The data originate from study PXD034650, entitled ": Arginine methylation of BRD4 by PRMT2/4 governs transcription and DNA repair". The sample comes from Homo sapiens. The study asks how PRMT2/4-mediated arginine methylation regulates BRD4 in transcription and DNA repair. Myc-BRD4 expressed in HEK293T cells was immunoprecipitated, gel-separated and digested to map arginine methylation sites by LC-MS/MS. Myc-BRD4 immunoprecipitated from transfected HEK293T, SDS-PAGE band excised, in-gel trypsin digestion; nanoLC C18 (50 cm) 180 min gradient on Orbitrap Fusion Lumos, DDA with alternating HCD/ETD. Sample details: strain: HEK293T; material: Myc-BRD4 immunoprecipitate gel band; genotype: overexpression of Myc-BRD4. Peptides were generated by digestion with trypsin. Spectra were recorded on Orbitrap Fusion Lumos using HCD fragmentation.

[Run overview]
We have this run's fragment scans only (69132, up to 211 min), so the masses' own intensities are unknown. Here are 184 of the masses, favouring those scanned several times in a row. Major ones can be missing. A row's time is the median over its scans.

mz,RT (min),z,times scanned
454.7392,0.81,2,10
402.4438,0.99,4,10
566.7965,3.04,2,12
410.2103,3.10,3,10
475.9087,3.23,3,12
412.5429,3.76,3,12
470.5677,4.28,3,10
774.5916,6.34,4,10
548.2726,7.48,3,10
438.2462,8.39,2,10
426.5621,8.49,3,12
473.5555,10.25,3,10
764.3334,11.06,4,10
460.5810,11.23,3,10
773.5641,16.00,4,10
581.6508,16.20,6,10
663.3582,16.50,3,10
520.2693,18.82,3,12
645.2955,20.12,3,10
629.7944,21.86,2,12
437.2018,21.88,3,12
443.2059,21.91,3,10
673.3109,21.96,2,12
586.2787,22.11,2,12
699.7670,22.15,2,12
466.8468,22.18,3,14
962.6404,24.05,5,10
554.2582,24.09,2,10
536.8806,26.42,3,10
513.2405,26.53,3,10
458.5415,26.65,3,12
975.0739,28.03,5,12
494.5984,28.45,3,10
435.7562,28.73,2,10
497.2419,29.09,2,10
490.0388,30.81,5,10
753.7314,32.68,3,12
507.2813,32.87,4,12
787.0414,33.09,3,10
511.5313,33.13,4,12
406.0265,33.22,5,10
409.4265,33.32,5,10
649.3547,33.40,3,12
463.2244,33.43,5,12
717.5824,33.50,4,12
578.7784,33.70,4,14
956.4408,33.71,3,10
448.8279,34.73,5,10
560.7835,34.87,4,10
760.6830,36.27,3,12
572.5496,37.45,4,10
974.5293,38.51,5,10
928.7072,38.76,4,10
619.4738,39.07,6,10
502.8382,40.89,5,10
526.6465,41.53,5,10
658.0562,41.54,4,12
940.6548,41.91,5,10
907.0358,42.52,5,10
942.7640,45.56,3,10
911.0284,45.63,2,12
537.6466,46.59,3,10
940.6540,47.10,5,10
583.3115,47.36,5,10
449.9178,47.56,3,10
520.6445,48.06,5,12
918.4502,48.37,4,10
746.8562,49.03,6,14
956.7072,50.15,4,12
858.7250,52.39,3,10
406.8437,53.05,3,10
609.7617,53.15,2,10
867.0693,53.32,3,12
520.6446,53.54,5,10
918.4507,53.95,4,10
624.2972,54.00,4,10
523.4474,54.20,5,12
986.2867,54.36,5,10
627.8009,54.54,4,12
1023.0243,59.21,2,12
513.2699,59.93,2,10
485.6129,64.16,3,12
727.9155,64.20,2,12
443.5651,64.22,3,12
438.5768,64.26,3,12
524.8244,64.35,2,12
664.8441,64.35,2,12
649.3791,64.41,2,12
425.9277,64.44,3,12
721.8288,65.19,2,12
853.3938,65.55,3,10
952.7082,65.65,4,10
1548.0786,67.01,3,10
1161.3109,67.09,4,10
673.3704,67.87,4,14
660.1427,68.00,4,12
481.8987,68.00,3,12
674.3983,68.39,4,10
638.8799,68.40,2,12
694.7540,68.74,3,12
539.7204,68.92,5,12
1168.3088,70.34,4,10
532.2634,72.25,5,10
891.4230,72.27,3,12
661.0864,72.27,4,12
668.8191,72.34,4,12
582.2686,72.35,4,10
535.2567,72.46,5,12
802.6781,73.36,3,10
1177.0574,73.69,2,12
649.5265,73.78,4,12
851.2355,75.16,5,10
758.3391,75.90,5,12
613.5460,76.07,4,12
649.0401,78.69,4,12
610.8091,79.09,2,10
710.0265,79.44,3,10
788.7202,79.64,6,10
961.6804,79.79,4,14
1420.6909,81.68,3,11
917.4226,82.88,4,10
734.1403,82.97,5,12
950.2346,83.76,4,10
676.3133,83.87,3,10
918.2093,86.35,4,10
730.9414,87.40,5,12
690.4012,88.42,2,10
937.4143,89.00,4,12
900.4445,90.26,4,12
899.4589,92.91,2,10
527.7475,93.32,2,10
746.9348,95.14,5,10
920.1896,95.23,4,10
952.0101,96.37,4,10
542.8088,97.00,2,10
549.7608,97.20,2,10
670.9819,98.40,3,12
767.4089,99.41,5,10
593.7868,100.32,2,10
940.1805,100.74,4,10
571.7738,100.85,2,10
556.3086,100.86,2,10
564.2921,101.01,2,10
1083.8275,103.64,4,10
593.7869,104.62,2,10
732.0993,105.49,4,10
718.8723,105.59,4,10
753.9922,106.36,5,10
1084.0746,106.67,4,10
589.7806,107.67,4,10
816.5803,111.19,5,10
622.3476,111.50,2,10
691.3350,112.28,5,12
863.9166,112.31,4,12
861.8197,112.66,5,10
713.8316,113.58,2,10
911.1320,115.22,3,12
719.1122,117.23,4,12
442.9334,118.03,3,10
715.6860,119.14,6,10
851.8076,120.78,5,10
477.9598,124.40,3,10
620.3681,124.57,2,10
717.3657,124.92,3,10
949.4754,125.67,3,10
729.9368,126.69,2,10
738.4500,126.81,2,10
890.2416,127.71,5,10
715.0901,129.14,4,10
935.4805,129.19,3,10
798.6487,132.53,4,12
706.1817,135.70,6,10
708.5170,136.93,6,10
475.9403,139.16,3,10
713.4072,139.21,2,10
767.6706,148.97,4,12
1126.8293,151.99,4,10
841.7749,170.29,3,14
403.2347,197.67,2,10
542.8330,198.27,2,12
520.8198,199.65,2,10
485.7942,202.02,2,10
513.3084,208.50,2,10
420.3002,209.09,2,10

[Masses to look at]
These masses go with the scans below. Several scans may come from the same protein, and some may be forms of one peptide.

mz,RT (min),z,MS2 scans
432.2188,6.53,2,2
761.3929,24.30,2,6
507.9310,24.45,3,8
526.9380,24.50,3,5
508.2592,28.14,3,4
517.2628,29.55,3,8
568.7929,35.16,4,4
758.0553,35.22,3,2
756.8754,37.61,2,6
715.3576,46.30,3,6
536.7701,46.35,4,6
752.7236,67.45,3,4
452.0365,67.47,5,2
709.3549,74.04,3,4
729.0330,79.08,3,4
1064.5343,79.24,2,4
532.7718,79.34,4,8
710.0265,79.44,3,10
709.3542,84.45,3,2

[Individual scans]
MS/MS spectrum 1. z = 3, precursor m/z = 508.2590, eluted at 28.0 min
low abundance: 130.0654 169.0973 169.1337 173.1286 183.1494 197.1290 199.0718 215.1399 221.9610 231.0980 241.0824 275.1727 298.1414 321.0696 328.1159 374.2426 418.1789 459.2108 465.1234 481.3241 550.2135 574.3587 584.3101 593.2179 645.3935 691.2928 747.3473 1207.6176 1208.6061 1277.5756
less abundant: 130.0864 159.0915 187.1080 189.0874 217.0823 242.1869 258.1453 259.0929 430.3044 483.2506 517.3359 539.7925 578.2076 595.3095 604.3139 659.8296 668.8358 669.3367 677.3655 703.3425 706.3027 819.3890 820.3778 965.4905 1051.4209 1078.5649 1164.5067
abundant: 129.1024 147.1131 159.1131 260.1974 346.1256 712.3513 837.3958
Fragment annotation:
ion	m/z
y1-H2O	129.10
y1-NH3	130.09
y1	147.11
a2	159.11
b2-H2O	169.10
b2	187.11
int. SE-CO	189.09
int. SE-H2O	199.07
int. SE	217.08
int. EQ(deam)-CO	231.10
int. EQ(deam)-H2O	241.08
y2-H2O	242.19
int. SGI	258.15
int. EQ(deam)	259.09
y2	260.20
b3-H2O	298.14
int. C(cam)C(cam)	321.07
int. SEQ(deam)-H2O	328.12
int. SEQ(deam)	346.13
int. C(cam)SGI	418.18
y4	430.30
int. SEQ(deam)L	459.21
int. C(cam)C(cam)SG	465.12
y8++	483.25
y5	517.34
y9++	539.79
y10-H2O++	595.31
y10++	604.31
y11-H2O++	659.83
y11++	668.84
y11++ isotope	669.34
y6	677.37
y12-H2O++	703.34
y12++	712.35
y7-H2O	819.39
y7-NH3	820.38
y7	837.40
y8	965.49
y10	1207.62
Plausible peptides:
1. VSEQ(deam)LKC(cam)C(cam)SGILK: 99%
From: Bromodomain-containing protein 4 (BRD4, O60885)

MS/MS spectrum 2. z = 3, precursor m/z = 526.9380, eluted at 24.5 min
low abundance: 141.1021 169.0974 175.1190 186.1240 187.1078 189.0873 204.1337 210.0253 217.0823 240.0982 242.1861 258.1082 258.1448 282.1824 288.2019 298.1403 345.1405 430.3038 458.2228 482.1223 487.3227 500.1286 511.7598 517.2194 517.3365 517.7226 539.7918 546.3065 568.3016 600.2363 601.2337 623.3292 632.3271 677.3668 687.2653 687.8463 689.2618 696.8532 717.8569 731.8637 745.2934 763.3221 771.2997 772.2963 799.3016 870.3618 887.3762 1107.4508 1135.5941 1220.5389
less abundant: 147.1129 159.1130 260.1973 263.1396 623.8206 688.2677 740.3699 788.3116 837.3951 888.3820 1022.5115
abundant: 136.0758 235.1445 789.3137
Relative to scan 1, this peptide measures about 56.04 Da heavier. The peaks in common include scan 1's b2, y1, y2, y4, y5, y6 and y7. Shifted by that mass, divided by the ion's charge: scan 1's y10++ to 632.33, y11++ to 696.85, y12++ to 740.37.
Fragment annotation:
ion	m/z
y1	147.11
a2	159.11
b2-H2O	169.10
b2	187.11
y2-H2O	242.19
int. SGI	258.14
y2	260.20
b3-H2O	298.14
int. SEQ	345.14
y4	430.30
int. SEQL	458.22
y8++	511.76
y5	517.34
y9++	568.30
y10-H2O++	623.33
y10-NH3++	623.82
y10++	632.33
y6	677.37
y11-H2O++	687.85
y11++	696.85
y12++	740.37
y7	837.40
y8	1022.51
y9	1135.59
Plausible peptides:
1. VSEQLK(cam)C(cam)C(cam)SGILK: 90%
From: Bromodomain-containing protein 4 (BRD4, O60885)

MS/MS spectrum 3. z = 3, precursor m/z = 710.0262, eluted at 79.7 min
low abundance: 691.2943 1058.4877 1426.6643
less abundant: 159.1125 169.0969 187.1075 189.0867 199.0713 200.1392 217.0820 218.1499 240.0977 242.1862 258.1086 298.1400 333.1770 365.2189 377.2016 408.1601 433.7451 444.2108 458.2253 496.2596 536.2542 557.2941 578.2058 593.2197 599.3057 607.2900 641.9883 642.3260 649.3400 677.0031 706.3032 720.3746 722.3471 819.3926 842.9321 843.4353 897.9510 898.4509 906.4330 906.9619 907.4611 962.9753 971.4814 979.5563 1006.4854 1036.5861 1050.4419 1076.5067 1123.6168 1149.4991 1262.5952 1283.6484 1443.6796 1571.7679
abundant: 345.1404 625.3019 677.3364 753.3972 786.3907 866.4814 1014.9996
Against scan 2, the neutral mass is about 549.26 Da heavier. Shared peaks include scan 2's b2. Shifted by that mass, divided by the ion's charge: that scan's y4 to 979.56 (y8 here), y8 to 1571.77 (y13 here), y8++ to 786.39 (y13++ here), y9++ to 842.93 (y14++ here), y10++ to 906.96 (y15++ here).
Fragment annotation:
ion	m/z
a2	159.11
b2-H2O	169.10
b2	187.11
int. SE-CO	189.09
int. SE-H2O	199.07
y2-H2O	200.14
int. SE	217.08
y2	218.15
int. EQ-H2O	240.10
int. LK	242.19
int. EQ	258.11
b3-H2O	298.14
int. SEQ	345.14
y3	365.22
y6++	377.20
int. EMF	408.16
y7++	433.75
b4	444.21
int. SEQL	458.23
y4	496.26
int. KEMF	536.25
b5	557.29
y5-H2O	607.29
y5	625.30
y11++	642.33
y17+++	677.00
y17+++ isotope	677.34
y12++	722.35
y6	753.40
y13++	786.39
y14++	842.93
y14++ isotope	843.44
y7	866.48
y15-H2O++	897.95
y15-NH3++	898.45
y15++	906.96
y15++ isotope	907.46
y16-NH3++	962.98
y16++	971.48
y8	979.56
y17-NH3++	1006.49
y17++	1015.00
y9	1036.59
y10	1123.62
b10	1149.50
b11	1262.60
y11	1283.65
y12-NH3	1426.66
y12	1443.68
y13	1571.77
Plausible peptides:
1. VSEQLKC(cam)C(cam)SGILKEMFAK: 99%
From: Bromodomain-containing protein 4 (BRD4, O60885)

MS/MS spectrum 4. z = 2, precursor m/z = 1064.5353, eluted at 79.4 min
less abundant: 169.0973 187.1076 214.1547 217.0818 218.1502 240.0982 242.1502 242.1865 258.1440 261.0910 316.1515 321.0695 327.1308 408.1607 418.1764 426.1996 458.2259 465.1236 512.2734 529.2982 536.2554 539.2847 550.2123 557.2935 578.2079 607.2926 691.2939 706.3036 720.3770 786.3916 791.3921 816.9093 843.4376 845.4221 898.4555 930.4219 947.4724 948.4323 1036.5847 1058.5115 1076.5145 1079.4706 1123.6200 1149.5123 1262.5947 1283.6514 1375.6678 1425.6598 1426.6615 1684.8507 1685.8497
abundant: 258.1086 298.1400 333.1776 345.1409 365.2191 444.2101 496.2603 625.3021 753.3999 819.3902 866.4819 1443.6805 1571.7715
The same neutral mass as scan 3, in a different charge state and at about the same time. Shared peaks include scan 3's y6, y7, y9, y10, y11, y12, y13 and y13++.
Fragment annotation:
ion	m/z
b2-H2O	169.10
b2	187.11
int. QL-CO	214.15
int. SE	217.08
y2	218.15
int. EQ-H2O	240.10
int. QL	242.15
int. LK	242.19
int. EQ	258.11
int. KE	258.14
int. EM	261.09
b3-H2O	298.14
b3	316.15
int. C(cam)C(cam)	321.07
int. SEQ-H2O	327.13
int. SEQ	345.14
y3	365.22
int. EMF	408.16
int. C(cam)SGI	418.18
b4-H2O	426.20
b4	444.21
int. SEQL	458.23
int. C(cam)C(cam)SG	465.12
y4	496.26
a5	529.30
int. KEMF	536.26
b5-H2O	539.28
b5	557.29
y5-H2O	607.29
y5	625.30
y6	753.40
y13++	786.39
b14++	816.91
b7	845.42
y7	866.48
y15-NH3++	898.46
y9	1036.58
y10	1123.62
b10	1149.51
b11	1262.59
y11	1283.65
b12	1375.67
y12-H2O	1425.66
y12-NH3	1426.66
y12	1443.68
y13	1571.77
y14	1684.85
y14 isotope	1685.85
Plausible peptides:
1. VSEQLKC(cam)C(cam)SGILKEMFAK: 99%
From: Bromodomain-containing protein 4 (BRD4, O60885)

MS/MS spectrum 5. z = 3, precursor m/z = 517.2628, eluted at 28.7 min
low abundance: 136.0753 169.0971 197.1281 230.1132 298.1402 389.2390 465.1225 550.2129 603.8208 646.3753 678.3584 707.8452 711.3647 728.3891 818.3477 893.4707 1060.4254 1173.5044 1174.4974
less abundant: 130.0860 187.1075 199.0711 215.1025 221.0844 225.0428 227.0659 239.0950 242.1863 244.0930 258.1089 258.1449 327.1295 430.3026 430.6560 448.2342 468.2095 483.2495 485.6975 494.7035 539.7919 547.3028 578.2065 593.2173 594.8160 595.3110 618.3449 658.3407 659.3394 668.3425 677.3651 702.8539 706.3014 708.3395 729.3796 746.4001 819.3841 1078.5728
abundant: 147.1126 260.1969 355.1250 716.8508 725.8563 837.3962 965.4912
Compared with scan 2, the neutral mass is about 29.03 Da lighter. Recurring here: scan 2's y1, y2, y4, y6 and y7. Moved by the same mass, divided by the ion's charge: that scan's y12++ to 725.86.
Fragment annotation:
ion	m/z
y1-NH3	130.09
y1	147.11
a2	187.11
b2	215.10
int. EQ-CO	230.11
y2-H2O	242.19
int. EQ	258.11
int. SGI	258.14
y2	260.20
y4	430.30
int. C(cam)C(cam)SG	465.12
y8++	483.25
y9++	539.79
y10-H2O++	594.82
y10-NH3++	595.31
y10++	603.82
y11-H2O++	659.34
y11++	668.34
y6	677.37
y12-H2O++	716.85
y12++	725.86
y7-H2O	819.38
y7	837.40
y8	965.49
y9	1078.57
Plausible peptides:
1. VS(fo)EQLKC(cam)C(cam)SGILK: 85%
From: Bromodomain-containing protein 4 (BRD4, O60885)

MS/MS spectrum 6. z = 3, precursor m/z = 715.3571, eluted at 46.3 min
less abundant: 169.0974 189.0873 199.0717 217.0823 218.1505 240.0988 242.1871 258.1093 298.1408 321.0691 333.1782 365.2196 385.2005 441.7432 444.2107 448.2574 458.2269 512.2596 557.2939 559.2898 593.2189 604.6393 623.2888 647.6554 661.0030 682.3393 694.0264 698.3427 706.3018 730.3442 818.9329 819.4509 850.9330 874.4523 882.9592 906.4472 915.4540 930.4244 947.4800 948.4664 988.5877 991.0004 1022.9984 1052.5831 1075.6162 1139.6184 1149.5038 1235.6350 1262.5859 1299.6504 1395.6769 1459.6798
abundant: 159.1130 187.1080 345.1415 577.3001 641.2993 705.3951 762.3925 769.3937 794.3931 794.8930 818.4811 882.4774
Against scan 3, the neutral mass is about 15.99 Da heavier. The peaks in common include that scan's b2, b4, b5, b10, b11, y2 and y3. Moved by the same mass, divided by the ion's charge: scan 3's y4 to 512.26, y5 to 641.30, y6 to 769.39, y6++ to 385.20, y7 to 882.48.
Fragment annotation:
ion	m/z
a2	159.11
b2-H2O	169.10
b2	187.11
int. SE-CO	189.09
int. SE-H2O	199.07
int. SE	217.08
y2	218.15
int. EQ-H2O	240.10
int. LK	242.19
int. EQ	258.11
b3-H2O	298.14
int. C(cam)C(cam)	321.07
int. SEQ	345.14
y3	365.22
y6++	385.20
y7++	441.74
b4	444.21
y4-CH4SO	448.26
int. SEQL	458.23
y4	512.26
b5	557.29
y5-CH4SO	577.30
y5-H2O	623.29
y5	641.30
y17+++	682.34
p-CH4SO+++	694.03
y12-CH4SO++	698.34
y6-CH4SO	705.40
y12++	730.34
y13-CH4SO++	762.39
y6	769.39
y13++	794.39
y13++ isotope	794.89
y7-CH4SO	818.48
y14-CH4SO++	818.93
y14++	850.93
y7	882.48
y15-NH3++	906.45
y9-CH4SO	988.59
y17-CH4SO++	991.00
y17++	1023.00
y9	1052.58
y10-CH4SO	1075.62
y10	1139.62
b10	1149.50
b11	1262.59
y11	1299.65
y12-CH4SO	1395.68
y12	1459.68
Plausible peptides:
1. VSEQLKC(cam)C(cam)SGILKEM(ox)FAK: 99%
From: Bromodomain-containing protein 4 (BRD4, O60885)

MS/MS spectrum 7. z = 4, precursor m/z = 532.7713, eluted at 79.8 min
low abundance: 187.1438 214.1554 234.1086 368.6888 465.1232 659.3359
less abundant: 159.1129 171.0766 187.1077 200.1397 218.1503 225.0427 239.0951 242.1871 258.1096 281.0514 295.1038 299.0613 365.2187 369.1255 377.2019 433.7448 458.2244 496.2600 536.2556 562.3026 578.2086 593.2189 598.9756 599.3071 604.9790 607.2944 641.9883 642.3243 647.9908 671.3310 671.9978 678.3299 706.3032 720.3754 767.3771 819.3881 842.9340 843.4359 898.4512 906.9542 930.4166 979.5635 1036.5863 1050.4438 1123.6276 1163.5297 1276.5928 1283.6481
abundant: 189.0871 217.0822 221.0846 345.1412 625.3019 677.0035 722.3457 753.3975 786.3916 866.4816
Same neutral mass as scan 4, at another charge and at about the same time. The peaks in common include scan 4's y4, y5, y6, y7, y9, y10, y11 and y13++.
Fragment annotation:
ion	m/z
a2	159.11
b2	187.11
int. SE-CO	189.09
y2-H2O	200.14
int. SE	217.08
y2	218.15
int. LK	242.19
int. EQ	258.11
int. SEQ	345.14
y3	365.22
y6-NH3++	368.69
y6++	377.20
y7++	433.74
int. SEQL	458.22
int. C(cam)C(cam)SG	465.12
y4	496.26
int. KEMF	536.26
y15+++	604.98
y5-H2O	607.29
y5	625.30
y11++	642.32
y16+++	647.99
y17+++	677.00
y12++	722.35
y6	753.40
y13++	786.39
y14++	842.93
y14++ isotope	843.44
y7	866.48
y15-NH3++	898.45
y8	979.56
y9	1036.59
y10	1123.63
y11	1283.65
Plausible peptides:
1. VSEQLKC(cam)C(cam)SGILKEMFAK: 99%
From: Bromodomain-containing protein 4 (BRD4, O60885)

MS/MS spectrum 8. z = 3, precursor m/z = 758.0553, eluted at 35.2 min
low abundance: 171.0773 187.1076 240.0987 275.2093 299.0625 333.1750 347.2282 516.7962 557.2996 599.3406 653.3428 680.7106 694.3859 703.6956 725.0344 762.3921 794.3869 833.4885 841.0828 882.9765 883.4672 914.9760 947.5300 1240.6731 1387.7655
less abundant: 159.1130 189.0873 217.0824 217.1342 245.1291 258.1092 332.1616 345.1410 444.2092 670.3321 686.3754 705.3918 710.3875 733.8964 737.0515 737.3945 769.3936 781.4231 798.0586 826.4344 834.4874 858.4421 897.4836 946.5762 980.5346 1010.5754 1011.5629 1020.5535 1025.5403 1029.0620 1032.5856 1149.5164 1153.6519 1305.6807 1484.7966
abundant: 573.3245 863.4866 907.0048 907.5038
Relative to scan 6, this peptide measures about 128.09 Da heavier. Shared peaks include that scan's b2, b4, b5 and b10. Moved by the same mass, divided by the ion's charge: scan 6's y5 to 769.39 (y6 here), y6 to 897.48 (y7 here), y7 to 1010.58 (y8 here), y12++ to 794.39 (y13++ here), y13++ to 858.44 (y14++ here).
Fragment annotation:
ion	m/z
a2	159.11
b2	187.11
y2	275.21
b4	444.21
b5	557.30
y6-CH4SO	705.39
y18+++	725.03
y13-CH4SO++	762.39
y6	769.39
y13++	794.39
y14-CH4SO++	826.43
y7-CH4SO	833.49
y7-CH4SO isotope	834.49
y14++	858.44
y15-CH4SO++	882.98
y7	897.48
y15++	914.98
y8-CH4SO	946.58
y8	1010.58
b10	1149.52
Plausible peptides:
1. VSEQLKC(cam)C(cam)SGILKEM(ox)FAKK: 90%
From: Bromodomain-containing protein 4 (BRD4, O60885)

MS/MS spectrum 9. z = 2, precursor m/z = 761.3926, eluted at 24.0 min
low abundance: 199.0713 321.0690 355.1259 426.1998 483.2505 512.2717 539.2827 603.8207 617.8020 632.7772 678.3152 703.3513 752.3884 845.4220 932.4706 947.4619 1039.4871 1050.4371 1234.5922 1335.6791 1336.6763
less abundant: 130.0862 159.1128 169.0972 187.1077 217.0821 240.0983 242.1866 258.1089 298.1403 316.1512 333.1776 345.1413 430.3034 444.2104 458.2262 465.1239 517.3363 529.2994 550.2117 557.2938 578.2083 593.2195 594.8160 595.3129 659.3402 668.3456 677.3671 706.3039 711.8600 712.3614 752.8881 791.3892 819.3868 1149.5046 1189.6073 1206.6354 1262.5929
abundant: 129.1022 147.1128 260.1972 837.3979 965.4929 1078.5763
Against scan 2, this peptide measures about 57.02 Da lighter. Shared peaks include scan 2's b2, y1, y2, y4, y5, y6 and y7. Shifted by that mass, divided by the ion's charge: that scan's y8 to 965.49, y8++ to 483.25, y9 to 1078.58, y10++ to 603.82, y11++ to 668.35.
Fragment annotation:
ion	m/z
y1-H2O	129.10
y1-NH3	130.09
y1	147.11
a2	159.11
b2-H2O	169.10
b2	187.11
int. SE-H2O	199.07
int. SE	217.08
int. EQ-H2O	240.10
y2-H2O	242.19
int. EQ	258.11
y2	260.20
b3-H2O	298.14
b3	316.15
int. C(cam)C(cam)	321.07
int. SEQ	345.14
b4-H2O	426.20
y4	430.30
b4	444.21
int. SEQL	458.23
int. C(cam)C(cam)SG	465.12
y8++	483.25
y5	517.34
a5	529.30
b5-H2O	539.28
b5	557.29
y10-H2O++	594.82
y10-NH3++	595.31
y10++	603.82
y11-H2O++	659.34
y11++	668.35
y6	677.37
y12-NH3++	703.35
y12++	711.86
y12++ isotope	712.36
p-H2O++	752.39
p-H2O++ isotope	752.89
y7-H2O	819.39
y7	837.40
b7	845.42
y8	965.49
y9	1078.58
b10	1149.50
y10-NH3	1189.61
y10	1206.64
a11	1234.59
b11	1262.59
y11	1335.68
y11 isotope	1336.68
Plausible peptides:
1. VSEQLKC(cam)C(cam)SGILK: 99%
From: Bromodomain-containing protein 4 (BRD4, O60885)

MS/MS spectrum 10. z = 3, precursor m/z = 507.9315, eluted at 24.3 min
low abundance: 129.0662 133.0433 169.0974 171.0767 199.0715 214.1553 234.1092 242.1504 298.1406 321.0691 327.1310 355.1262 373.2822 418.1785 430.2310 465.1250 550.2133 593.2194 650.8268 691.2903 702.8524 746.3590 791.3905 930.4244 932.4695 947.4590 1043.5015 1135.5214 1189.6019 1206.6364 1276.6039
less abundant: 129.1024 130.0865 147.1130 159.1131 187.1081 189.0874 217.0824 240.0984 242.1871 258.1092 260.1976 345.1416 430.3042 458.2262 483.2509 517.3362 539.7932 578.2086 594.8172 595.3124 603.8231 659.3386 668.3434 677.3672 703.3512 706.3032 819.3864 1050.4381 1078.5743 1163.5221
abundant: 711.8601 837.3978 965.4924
The same neutral mass as scan 9, at another charge and at about the same time. Recurring here: scan 9's y7, y8, y8++, y9, y10, y10++, y11++ and y12++.
Fragment annotation:
ion	m/z
y1-H2O	129.10
y1-NH3	130.09
imm. C(cam)	133.04
y1	147.11
a2	159.11
b2-H2O	169.10
b2	187.11
int. SE-CO	189.09
int. SE-H2O	199.07
int. QL-CO	214.16
int. SE	217.08
int. EQ-H2O	240.10
int. QL	242.15
y2-H2O	242.19
int. EQ	258.11
y2	260.20
b3-H2O	298.14
int. C(cam)C(cam)	321.07
int. SEQ-H2O	327.13
int. SEQ	345.14
y3	373.28
int. C(cam)SGI	418.18
y4	430.30
int. SEQL	458.23
int. C(cam)C(cam)SG	465.13
y8++	483.25
y5	517.34
y9++	539.79
y10-H2O++	594.82
y10-NH3++	595.31
y10++	603.82
y11-H2O++	659.34
y11++	668.34
y6	677.37
y12-H2O++	702.85
y12-NH3++	703.35
y12++	711.86
y7-H2O	819.39
y7	837.40
y8	965.49
y9	1078.57
y10-NH3	1189.60
y10	1206.64
Plausible peptides:
1. VSEQLKC(cam)C(cam)SGILK: 99%
From: Bromodomain-containing protein 4 (BRD4, O60885)

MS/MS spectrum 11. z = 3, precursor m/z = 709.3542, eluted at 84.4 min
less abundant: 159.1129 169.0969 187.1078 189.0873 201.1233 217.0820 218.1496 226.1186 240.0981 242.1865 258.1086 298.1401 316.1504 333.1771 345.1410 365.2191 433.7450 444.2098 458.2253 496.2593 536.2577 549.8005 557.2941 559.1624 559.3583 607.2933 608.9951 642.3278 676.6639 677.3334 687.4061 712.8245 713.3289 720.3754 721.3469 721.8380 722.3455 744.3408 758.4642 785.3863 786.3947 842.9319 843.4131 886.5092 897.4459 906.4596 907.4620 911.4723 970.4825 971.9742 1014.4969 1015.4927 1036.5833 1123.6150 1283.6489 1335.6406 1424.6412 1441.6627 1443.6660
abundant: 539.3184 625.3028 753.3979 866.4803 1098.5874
Fragment annotation:
ion	m/z
a2	159.11
b2-H2O	169.10
b2	187.11
y2-NH3	201.12
y2	218.15
b3-H2O	298.14
b3	316.15
int. SEQ	345.14
y3	365.22
b4	444.21
int. SEQL	458.23
b5	557.29
y12-NH3++	712.82
y12-NH3++ isotope	713.33
y12++	721.35
y13++	785.39
y15-NH3++	897.45
y16++	970.48
y12-NH3	1424.64
y12	1441.66
Plausible peptides:
1. VSEQLKC(cam)C(cam)S(-h2o)GILKEM(ox)FAK: 30%
2. VSEQLKC(cam)C(cam)SGILKE(-h2o)M(ox)FAK: 10%
Too few site-determining ions to place the modification firmly.
From: Bromodomain-containing protein 4 (BRD4, O60885), if the peptide is right

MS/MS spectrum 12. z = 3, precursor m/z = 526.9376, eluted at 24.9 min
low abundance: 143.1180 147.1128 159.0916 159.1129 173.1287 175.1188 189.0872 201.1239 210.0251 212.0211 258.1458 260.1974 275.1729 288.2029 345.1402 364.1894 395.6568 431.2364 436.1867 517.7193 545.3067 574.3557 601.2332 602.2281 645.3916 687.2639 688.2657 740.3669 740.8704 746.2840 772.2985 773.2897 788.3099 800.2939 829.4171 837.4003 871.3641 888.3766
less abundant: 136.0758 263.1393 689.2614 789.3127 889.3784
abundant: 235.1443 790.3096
Fragment annotation:
ion	m/z
y1	147.11
a2	159.11
y2	260.20
y12++	740.37
y12++ isotope	740.87
y7	837.40
Plausible peptides:
1. VSEQLK(cam)C(cam)C(cam)SGILK: 15%
2. VSE(cam)QLKC(cam)C(cam)SGILK: 15%
Too few site-determining ions to place the modification firmly.
From: Bromodomain-containing protein 4 (BRD4, O60885), if the peptide is right

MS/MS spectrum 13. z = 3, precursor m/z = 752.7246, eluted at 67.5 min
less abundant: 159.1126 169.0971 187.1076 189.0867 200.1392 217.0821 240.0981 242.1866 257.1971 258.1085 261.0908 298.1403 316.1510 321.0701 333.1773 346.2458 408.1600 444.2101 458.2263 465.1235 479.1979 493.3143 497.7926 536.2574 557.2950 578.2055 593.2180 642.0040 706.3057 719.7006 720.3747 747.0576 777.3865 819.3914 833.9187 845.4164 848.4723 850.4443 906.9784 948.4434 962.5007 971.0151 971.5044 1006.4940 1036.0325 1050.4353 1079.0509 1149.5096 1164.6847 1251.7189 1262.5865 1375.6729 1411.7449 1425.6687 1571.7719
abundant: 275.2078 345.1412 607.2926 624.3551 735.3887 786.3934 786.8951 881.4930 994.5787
Relative to scan 8, this peptide measures about 15.99 Da lighter. Recurring here: scan 8's b2, b4, b5, b10 and y2. Shifted by that mass, divided by the ion's charge: scan 8's y7 to 881.49, y8 to 994.58, y13++ to 786.39, y14++ to 850.44, y15++ to 906.98.
Fragment annotation:
ion	m/z
a2	159.11
b2-H2O	169.10
b2	187.11
int. SE-CO	189.09
int. AK	200.14
int. SE	217.08
int. EQ-H2O	240.10
int. LK	242.19
y2-H2O	257.20
int. EQ	258.11
int. EM	261.09
y2	275.21
b3-H2O	298.14
b3	316.15
int. C(cam)C(cam)	321.07
int. SEQ	345.14
y3	346.25
int. EMF	408.16
b4	444.21
int. SEQL	458.23
int. C(cam)C(cam)SG	465.12
int. EMFA	479.20
y4	493.31
y8++	497.79
int. KEMF	536.26
b5	557.30
y5	624.36
y18+++	719.70
y6-H2O	735.39
y13-H2O++	777.39
y13++	786.39
y13++ isotope	786.90
b7	845.42
y14++	850.44
y7	881.49
y15++	906.98
y16-NH3++	962.50
y16++	971.02
y8	994.58
y18++	1079.05
b10	1149.51
y10	1164.68
y11	1251.72
b11	1262.59
b12	1375.67
y12	1411.74
y13	1571.77
Plausible peptides:
1. VSEQLKC(cam)C(cam)SGILKEMFAKK: 99%
From: Bromodomain-containing protein 4 (BRD4, O60885)

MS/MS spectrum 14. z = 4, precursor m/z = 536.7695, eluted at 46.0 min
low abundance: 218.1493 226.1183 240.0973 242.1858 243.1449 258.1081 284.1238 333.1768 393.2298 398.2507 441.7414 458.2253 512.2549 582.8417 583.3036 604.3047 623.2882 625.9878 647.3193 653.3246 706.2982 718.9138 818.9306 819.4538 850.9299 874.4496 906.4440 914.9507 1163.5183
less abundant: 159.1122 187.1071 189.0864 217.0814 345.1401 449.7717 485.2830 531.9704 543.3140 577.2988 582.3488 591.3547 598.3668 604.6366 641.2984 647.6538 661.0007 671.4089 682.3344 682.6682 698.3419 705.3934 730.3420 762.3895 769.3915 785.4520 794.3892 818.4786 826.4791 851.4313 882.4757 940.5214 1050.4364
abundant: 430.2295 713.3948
The same neutral mass as scan 6, at another charge and at about the same time. Shared peaks include that scan's y5, y6, y7, y7++, y12++, y13++, y14++ and y17+++.
Fragment annotation:
ion	m/z
a2	159.11
b2	187.11
y2	218.15
int. SEQ	345.14
y7++	441.74
int. SEQL	458.23
y4	512.25
y5-CH4SO	577.30
y5-H2O	623.29
y5	641.30
y16+++	653.32
y17+++	682.33
y17+++ isotope	682.67
y12-CH4SO++	698.34
y6-CH4SO	705.39
y12++	730.34
y13-CH4SO++	762.39
y6	769.39
y13++	794.39
y7-CH4SO	818.48
y14-CH4SO++	818.93
y14++	850.93
y14++ isotope	851.43
y7	882.48
y15-NH3++	906.44
Plausible peptides:
1. VSEQLKC(cam)C(cam)SGILKEM(ox)FAK: 99%
From: Bromodomain-containing protein 4 (BRD4, O60885)
Probable co-eluting peptide: RQLSLDINKLPGEK, charge 3, m/z 537.65; its peaks: y3 333.18, b3 398.25, y4 430.23, b4 485.28, y5 543.31, b5 598.37, y6 671.41, b6 713.39, y7 785.45, b7 826.48, b8 940.52

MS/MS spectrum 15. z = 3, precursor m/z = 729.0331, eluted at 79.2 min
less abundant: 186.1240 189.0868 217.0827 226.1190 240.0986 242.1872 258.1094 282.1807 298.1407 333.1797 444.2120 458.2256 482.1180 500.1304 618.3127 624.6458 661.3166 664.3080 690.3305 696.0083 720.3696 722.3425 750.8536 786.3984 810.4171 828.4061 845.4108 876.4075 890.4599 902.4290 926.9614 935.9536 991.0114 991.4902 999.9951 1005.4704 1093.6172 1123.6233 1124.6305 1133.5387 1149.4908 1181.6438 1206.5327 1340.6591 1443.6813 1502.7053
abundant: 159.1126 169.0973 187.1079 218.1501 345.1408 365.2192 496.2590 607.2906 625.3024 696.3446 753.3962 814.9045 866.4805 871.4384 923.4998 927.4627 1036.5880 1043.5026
Against scan 3, the neutral mass is about 57.02 Da heavier. Shared peaks include that scan's y4, y5, y6, y7, y9, y10, y12 and y12++. Moved by the same mass, divided by the ion's charge: that scan's b10 to 1206.53, y13++ to 814.90, y14++ to 871.44, y16++ to 1000.00, y17++ to 1043.50.
Fragment annotation:
ion	m/z
a2	159.11
b2-H2O	169.10
b2	187.11
int. SE-CO	189.09
int. SE	217.08
y2	218.15
int. EQ-H2O	240.10
int. LK	242.19
int. EQ	258.11
b3-H2O	298.14
int. SEQ	345.14
y3	365.22
b4	444.21
int. SEQL	458.23
y4	496.26
y5-H2O	607.29
y5	625.30
y17+++	696.01
y17+++ isotope	696.34
y12++	722.34
y6	753.40
y13++	814.90
b14++	845.41
y7	866.48
y14++	871.44
y15-NH3++	926.96
y15-NH3++ isotope	927.46
y16-NH3++	991.49
y16++	1000.00
y9	1036.59
y17++	1043.50
y10	1123.62
y10 isotope	1124.63
b9	1149.49
b10	1206.53
y12	1443.68
Plausible peptides:
1. VSEQLK(cam)C(cam)C(cam)SGILKEMFAK: 75%
From: Bromodomain-containing protein 4 (BRD4, O60885), if the peptide is right

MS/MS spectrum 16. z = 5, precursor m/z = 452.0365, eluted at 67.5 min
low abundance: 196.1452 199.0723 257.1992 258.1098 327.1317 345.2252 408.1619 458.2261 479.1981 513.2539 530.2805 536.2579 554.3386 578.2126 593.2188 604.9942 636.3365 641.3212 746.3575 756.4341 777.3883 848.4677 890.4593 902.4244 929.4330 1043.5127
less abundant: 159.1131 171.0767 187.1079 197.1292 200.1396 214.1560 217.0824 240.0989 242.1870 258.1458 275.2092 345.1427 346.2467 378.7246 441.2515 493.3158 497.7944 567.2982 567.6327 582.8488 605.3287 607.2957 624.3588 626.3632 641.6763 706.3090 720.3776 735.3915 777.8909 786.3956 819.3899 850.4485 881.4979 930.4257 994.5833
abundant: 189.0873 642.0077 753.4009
Same neutral mass as scan 13, at another charge and at about the same time. Shared peaks include scan 13's y3, y4, y5, y7, y8, y8++, y13++ and y14++.
Fragment annotation:
ion	m/z
a2	159.11
b2	187.11
int. SE-CO	189.09
int. SE-H2O	199.07
int. AK	200.14
int. SE	217.08
int. EQ-H2O	240.10
int. LK	242.19
y2-H2O	257.20
int. EQ	258.11
int. KE	258.15
y2	275.21
int. SEQ-H2O	327.13
int. SEQ	345.14
y3	346.25
int. EMF	408.16
y7++	441.25
int. SEQL	458.23
int. EMFA	479.20
y4	493.32
y8++	497.79
int. QLKC(cam)	530.28
int. KEMF	536.26
y9++	554.34
y14+++	567.30
y14+++ isotope	567.63
y10++	582.85
y15+++	604.99
y15+++ isotope	605.33
y5	624.36
y11++	626.36
y6-H2O	735.39
y6	753.40
y13-H2O++	777.39
y13-H2O++ isotope	777.89
y13++	786.40
y14++	850.45
y7	881.50
y8	994.58
Plausible peptides:
1. VSEQLKC(cam)C(cam)SGILKEMFAKK: 99%
From: Bromodomain-containing protein 4 (BRD4, O60885)

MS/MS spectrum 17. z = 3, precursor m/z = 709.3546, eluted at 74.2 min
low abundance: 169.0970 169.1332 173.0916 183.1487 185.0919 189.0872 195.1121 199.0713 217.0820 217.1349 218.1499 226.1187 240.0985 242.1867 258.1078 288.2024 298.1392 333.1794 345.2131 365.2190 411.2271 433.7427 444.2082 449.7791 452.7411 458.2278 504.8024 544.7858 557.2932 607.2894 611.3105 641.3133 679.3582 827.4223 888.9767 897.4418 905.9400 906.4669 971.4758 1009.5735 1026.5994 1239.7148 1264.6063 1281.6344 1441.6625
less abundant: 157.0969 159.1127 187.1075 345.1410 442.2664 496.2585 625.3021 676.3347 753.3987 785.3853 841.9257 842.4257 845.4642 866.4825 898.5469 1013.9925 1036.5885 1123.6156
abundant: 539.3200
Against scan 14, the neutral mass is about 18.01 Da lighter. Recurring here: that scan's b2 and y2. Moved by the same mass, divided by the ion's charge: scan 14's y13++ to 785.39, y14++ to 841.93, y17+++ to 676.33.
Fragment annotation:
ion	m/z
a2	159.11
b2-H2O	169.10
b2	187.11
y2	218.15
b3-H2O	298.14
int. SEQ	345.14
y3	365.22
b4	444.21
int. SEQL	458.23
b5	557.29
y17+++	676.33
y13++	785.39
y14++	841.93
y14++ isotope	842.43
y15-NH3++	897.44
y17++	1013.99
y11-NH3	1264.61
y11	1281.63
y12	1441.66
Plausible peptides:
1. VSEQLKC(cam)C(cam)S(-h2o)GILKEM(ox)FAK: 65%
2. VSEQLKC(cam)C(cam)SGILKE(-h2o)M(ox)FAK: 20%
Too few site-determining ions to place the modification firmly.
From: Bromodomain-containing protein 4 (BRD4, O60885)

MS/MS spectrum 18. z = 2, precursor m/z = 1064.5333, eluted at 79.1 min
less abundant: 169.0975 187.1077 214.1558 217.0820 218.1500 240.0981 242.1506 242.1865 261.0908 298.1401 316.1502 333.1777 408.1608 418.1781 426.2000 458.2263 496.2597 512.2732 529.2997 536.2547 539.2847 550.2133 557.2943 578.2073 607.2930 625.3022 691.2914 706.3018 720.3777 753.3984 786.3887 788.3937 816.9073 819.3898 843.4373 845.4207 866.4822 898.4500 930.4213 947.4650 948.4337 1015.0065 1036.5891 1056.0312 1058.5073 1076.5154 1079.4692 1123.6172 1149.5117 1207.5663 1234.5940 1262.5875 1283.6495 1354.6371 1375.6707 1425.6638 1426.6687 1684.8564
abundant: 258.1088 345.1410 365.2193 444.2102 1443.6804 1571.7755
The same precursor as scan 4 and at about the same time. The peaks in common include that scan's y7, y9, y10, y11, y12, y13, y13++ and y14.
Fragment annotation:
ion	m/z
b2-H2O	169.10
b2	187.11
int. QL-CO	214.16
int. SE	217.08
y2	218.15
int. EQ-H2O	240.10
int. QL	242.15
int. LK	242.19
int. EQ	258.11
int. EM	261.09
b3-H2O	298.14
b3	316.15
int. SEQ	345.14
y3	365.22
int. EMF	408.16
int. C(cam)SGI	418.18
b4-H2O	426.20
b4	444.21
int. SEQL	458.23
y4	496.26
a5	529.30
int. KEMF	536.25
b5-H2O	539.28
b5	557.29
y5-H2O	607.29
y5	625.30
y6	753.40
y13++	786.39
b14++	816.91
b7	845.42
y7	866.48
y15-NH3++	898.45
y17++	1015.01
y9	1036.59
p-NH3++	1056.03
y10	1123.62
b10	1149.51
a11	1234.59
b11	1262.59
y11	1283.65
b12	1375.67
y12-H2O	1425.66
y12-H2O isotope	1426.67
y12	1443.68
y13	1571.78
y14	1684.86
Plausible peptides:
1. VSEQLKC(cam)C(cam)SGILKEMFAK: 99%
From: Bromodomain-containing protein 4 (BRD4, O60885)

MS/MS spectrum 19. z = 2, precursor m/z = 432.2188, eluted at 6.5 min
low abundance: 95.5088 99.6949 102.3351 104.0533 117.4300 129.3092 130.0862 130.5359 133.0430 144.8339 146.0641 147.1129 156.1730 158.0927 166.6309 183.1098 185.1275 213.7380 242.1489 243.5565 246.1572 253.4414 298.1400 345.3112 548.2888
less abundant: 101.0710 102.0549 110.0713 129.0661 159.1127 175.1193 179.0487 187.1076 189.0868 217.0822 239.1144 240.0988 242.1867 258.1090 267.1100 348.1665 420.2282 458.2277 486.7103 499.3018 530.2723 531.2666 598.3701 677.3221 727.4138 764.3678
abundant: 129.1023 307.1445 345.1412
Against scan 9, this peptide measures about 658.35 Da lighter. Shared peaks include scan 9's b2. Shifted by that mass: that scan's y7 to 179.05 (y1 here), y8 to 307.14 (y2 here), y9 to 420.23 (y3 here), y10 to 548.29 (y4 here), y11 to 677.32 (y5 here).
Fragment annotation:
ion	m/z
imm. Q	101.07
imm. E	102.05
imm. C(cam)	133.04
a2	159.11
y1	179.05
b2	187.11
b3-H2O	298.14
y2	307.14
int. SEQ	345.14
y3	420.23
int. SEQL	458.23
y4-H2O	530.27
y4-NH3	531.27
y4	548.29
y5	677.32
y6	764.37
Plausible peptides:
1. VSEQLKC(cam): 99%
From: Bromodomain-containing protein 4 (BRD4, O60885)

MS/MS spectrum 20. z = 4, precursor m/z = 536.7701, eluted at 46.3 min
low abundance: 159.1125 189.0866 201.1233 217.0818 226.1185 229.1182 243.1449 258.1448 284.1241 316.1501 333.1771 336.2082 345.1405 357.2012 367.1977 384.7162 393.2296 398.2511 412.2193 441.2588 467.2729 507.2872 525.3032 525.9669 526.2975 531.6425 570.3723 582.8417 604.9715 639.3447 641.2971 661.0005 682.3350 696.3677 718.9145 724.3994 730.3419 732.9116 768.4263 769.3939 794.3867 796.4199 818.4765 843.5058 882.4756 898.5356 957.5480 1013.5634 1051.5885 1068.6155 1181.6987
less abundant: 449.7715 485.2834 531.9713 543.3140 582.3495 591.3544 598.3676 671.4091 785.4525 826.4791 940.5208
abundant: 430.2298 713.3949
The same neutral mass as scan 6, at another charge and at about the same time. The peaks in common include scan 6's y5, y6, y7, y12++, y13++ and y17+++.
Fragment annotation:
ion	m/z
a2	159.11
y2-NH3	201.12
b3	316.15
y5	641.30
y17+++	682.34
y12++	730.34
y6	769.39
y13++	794.39
y7-CH4SO	818.48
y7	882.48
Plausible peptides:
1. VSEQLKC(cam)C(cam)SGILKEM(ox)FAK: 90%
From: Bromodomain-containing protein 4 (BRD4, O60885)
Probable co-eluting peptide: RQLSLDINKLPGEK, charge 3, m/z 537.65; its peaks: y3 333.18, b3 398.25, y4 430.23, b4 485.28, y5 543.31, b5 598.37, y6 671.41, b6 713.39, y7 785.45, b7 826.48, y8 898.54, b8 940.52, y9 1013.56, b9 1068.62, b10 1181.70

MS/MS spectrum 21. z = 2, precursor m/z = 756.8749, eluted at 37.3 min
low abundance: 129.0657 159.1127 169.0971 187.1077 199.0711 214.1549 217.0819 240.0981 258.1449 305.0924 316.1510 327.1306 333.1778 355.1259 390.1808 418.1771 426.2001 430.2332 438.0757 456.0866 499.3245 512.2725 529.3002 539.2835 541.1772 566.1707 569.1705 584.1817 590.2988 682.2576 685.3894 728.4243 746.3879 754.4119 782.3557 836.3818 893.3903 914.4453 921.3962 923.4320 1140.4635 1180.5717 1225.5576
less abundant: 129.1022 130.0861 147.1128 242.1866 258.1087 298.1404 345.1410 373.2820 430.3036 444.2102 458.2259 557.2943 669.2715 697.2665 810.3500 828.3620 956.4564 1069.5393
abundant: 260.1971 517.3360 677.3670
Compared with scan 9, this peptide measures about 9.04 Da lighter. The peaks in common include that scan's b3, b4, b5, y1, y2, y4, y5 and y6. Moved by the same mass: scan 9's b7 to 836.38, b10 to 1140.46, y7 to 828.36, y8 to 956.46, y9 to 1069.54.
Fragment annotation:
ion	m/z
y1-H2O	129.10
y1-NH3	130.09
y1	147.11
a2	159.11
b2-H2O	169.10
b2	187.11
int. SE-H2O	199.07
int. SE	217.08
int. EQ-H2O	240.10
y2-H2O	242.19
int. EQ	258.11
int. SGI	258.14
y2	260.20
b3-H2O	298.14
int. C(cam)SG	305.09
b3	316.15
int. SEQ-H2O	327.13
int. SEQ	345.14
y3	373.28
int. C(cam)SGI	418.18
b4-H2O	426.20
y4	430.30
b4	444.21
int. C(triox)C(cam)SG	456.09
int. SEQL	458.23
y5-H2O	499.32
y5	517.34
a5	529.30
b5-H2O	539.28
b5	557.29
y10-H2O++	590.30
y6	677.37
b6	685.39
y7-H2O	810.35
y7	828.36
b7	836.38
y8	956.46
y9	1069.54
b10	1140.46
y10-NH3	1180.57
Plausible peptides:
1. VSEQLKC(triox)C(cam)SGILK: 90%
From: Bromodomain-containing protein 4 (BRD4, O60885)

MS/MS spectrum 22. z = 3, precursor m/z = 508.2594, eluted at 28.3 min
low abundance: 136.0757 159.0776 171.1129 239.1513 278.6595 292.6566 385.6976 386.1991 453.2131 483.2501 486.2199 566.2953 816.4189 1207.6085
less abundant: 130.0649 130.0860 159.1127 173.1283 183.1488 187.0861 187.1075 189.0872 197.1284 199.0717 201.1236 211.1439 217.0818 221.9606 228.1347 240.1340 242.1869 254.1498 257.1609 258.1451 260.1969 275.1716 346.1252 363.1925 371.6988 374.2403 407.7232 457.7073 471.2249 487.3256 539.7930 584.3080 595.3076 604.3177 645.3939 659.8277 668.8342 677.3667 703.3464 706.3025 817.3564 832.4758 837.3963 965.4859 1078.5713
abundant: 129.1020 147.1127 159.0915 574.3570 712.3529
The same precursor as scan 1 and at about the same time. Recurring here: scan 1's y7, y8, y8++, y9++, y10, y10++, y11++ and y12++.
Fragment annotation:
ion	m/z
y1-H2O	129.10
y1-NH3	130.09
y1	147.11
a2	159.11
b2	187.11
int. SGI-H2O	240.13
y2-H2O	242.19
int. SGI	258.15
y2	260.20
int. SEQ(deam)	346.13
y8++	483.25
y9++	539.79
y10-H2O++	595.31
y10++	604.32
y11-H2O++	659.83
y11++	668.83
y6	677.37
y12-H2O++	703.35
y12++	712.35
y7	837.40
y8	965.49
y9	1078.57
y10	1207.61
Plausible peptides:
1. VSEQ(deam)LKC(cam)C(cam)SGILK: 99%
From: Bromodomain-containing protein 4 (BRD4, O60885)

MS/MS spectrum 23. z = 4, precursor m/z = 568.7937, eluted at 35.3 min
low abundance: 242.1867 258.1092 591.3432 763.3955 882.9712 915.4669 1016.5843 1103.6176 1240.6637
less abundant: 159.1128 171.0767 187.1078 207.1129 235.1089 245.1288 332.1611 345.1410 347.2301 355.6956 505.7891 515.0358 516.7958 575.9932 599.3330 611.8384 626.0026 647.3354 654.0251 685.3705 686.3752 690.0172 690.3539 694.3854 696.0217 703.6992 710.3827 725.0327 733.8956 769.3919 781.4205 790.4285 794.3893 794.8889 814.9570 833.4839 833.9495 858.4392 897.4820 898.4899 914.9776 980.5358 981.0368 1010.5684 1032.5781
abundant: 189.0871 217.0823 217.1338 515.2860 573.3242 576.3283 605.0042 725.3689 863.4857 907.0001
Same neutral mass as scan 8, at another charge and at about the same time. Shared peaks include scan 8's b2, y6, y7, y8, y13++, y14++, y15++ and y18+++.
Fragment annotation:
ion	m/z
a2	159.11
b2	187.11
y8++	505.79
y17+++	696.02
y18+++	725.03
y18+++ isotope	725.37
y6	769.39
y13++	794.39
y13++ isotope	794.89
y7-CH4SO	833.48
y14++	858.44
y7	897.48
y7 isotope	898.49
y15++	914.98
y8	1010.57
Plausible peptides:
1. VSEQLKC(cam)C(cam)SGILKEM(ox)FAKK: 90%
From: Bromodomain-containing protein 4 (BRD4, O60885)

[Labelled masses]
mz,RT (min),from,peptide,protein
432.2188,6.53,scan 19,VSEQLKC(cam),BRD4
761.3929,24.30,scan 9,VSEQLKC(cam)C(cam)SGILK,BRD4
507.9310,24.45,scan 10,VSEQLKC(cam)C(cam)SGILK,BRD4
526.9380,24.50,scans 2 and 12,VSEQLK(cam)C(cam)C(cam)SGILK,BRD4
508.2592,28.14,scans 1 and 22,VSEQ(deam)LKC(cam)C(cam)SGILK,BRD4
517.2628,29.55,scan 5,VS(fo)EQLKC(cam)C(cam)SGILK,BRD4
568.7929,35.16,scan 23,VSEQLKC(cam)C(cam)SGILKEM(ox)FAKK,BRD4
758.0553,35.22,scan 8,VSEQLKC(cam)C(cam)SGILKEM(ox)FAKK,BRD4
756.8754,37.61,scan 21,VSEQLKC(triox)C(cam)SGILK,BRD4
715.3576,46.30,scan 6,VSEQLKC(cam)C(cam)SGILKEM(ox)FAK,BRD4
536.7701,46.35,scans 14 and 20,VSEQLKC(cam)C(cam)SGILKEM(ox)FAK,BRD4
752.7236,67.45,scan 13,VSEQLKC(cam)C(cam)SGILKEMFAKK,BRD4
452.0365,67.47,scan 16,VSEQLKC(cam)C(cam)SGILKEMFAKK,BRD4
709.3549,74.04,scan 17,VSEQLKC(cam)C(cam)S(-h2o)GILKEM(ox)FAK (site uncertain),BRD4
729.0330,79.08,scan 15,VSEQLK(cam)C(cam)C(cam)SGILKEMFAK (uncertain),"BRD4, if the peptide is right"
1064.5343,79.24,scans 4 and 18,VSEQLKC(cam)C(cam)SGILKEMFAK,BRD4
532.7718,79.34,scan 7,VSEQLKC(cam)C(cam)SGILKEMFAK,BRD4
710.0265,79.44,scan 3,VSEQLKC(cam)C(cam)SGILKEMFAK,BRD4
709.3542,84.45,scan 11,VSEQLKC(cam)C(cam)S(-h2o)GILKEM(ox)FAK (only a guess),"BRD4, if the peptide is right"

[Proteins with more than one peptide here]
- Scans 1, 2, 3, 4, 5, 6, 7, 8, 9, 10, 13, 14, 16, 17, 18, 19, 20, 21, 22 and 23: 4 peptides of Bromodomain-containing protein 4 (BRD4, O60885). These scans cover residues 350-368 of its 1362 residues. Scans 11, 12 and 15 may belong here too.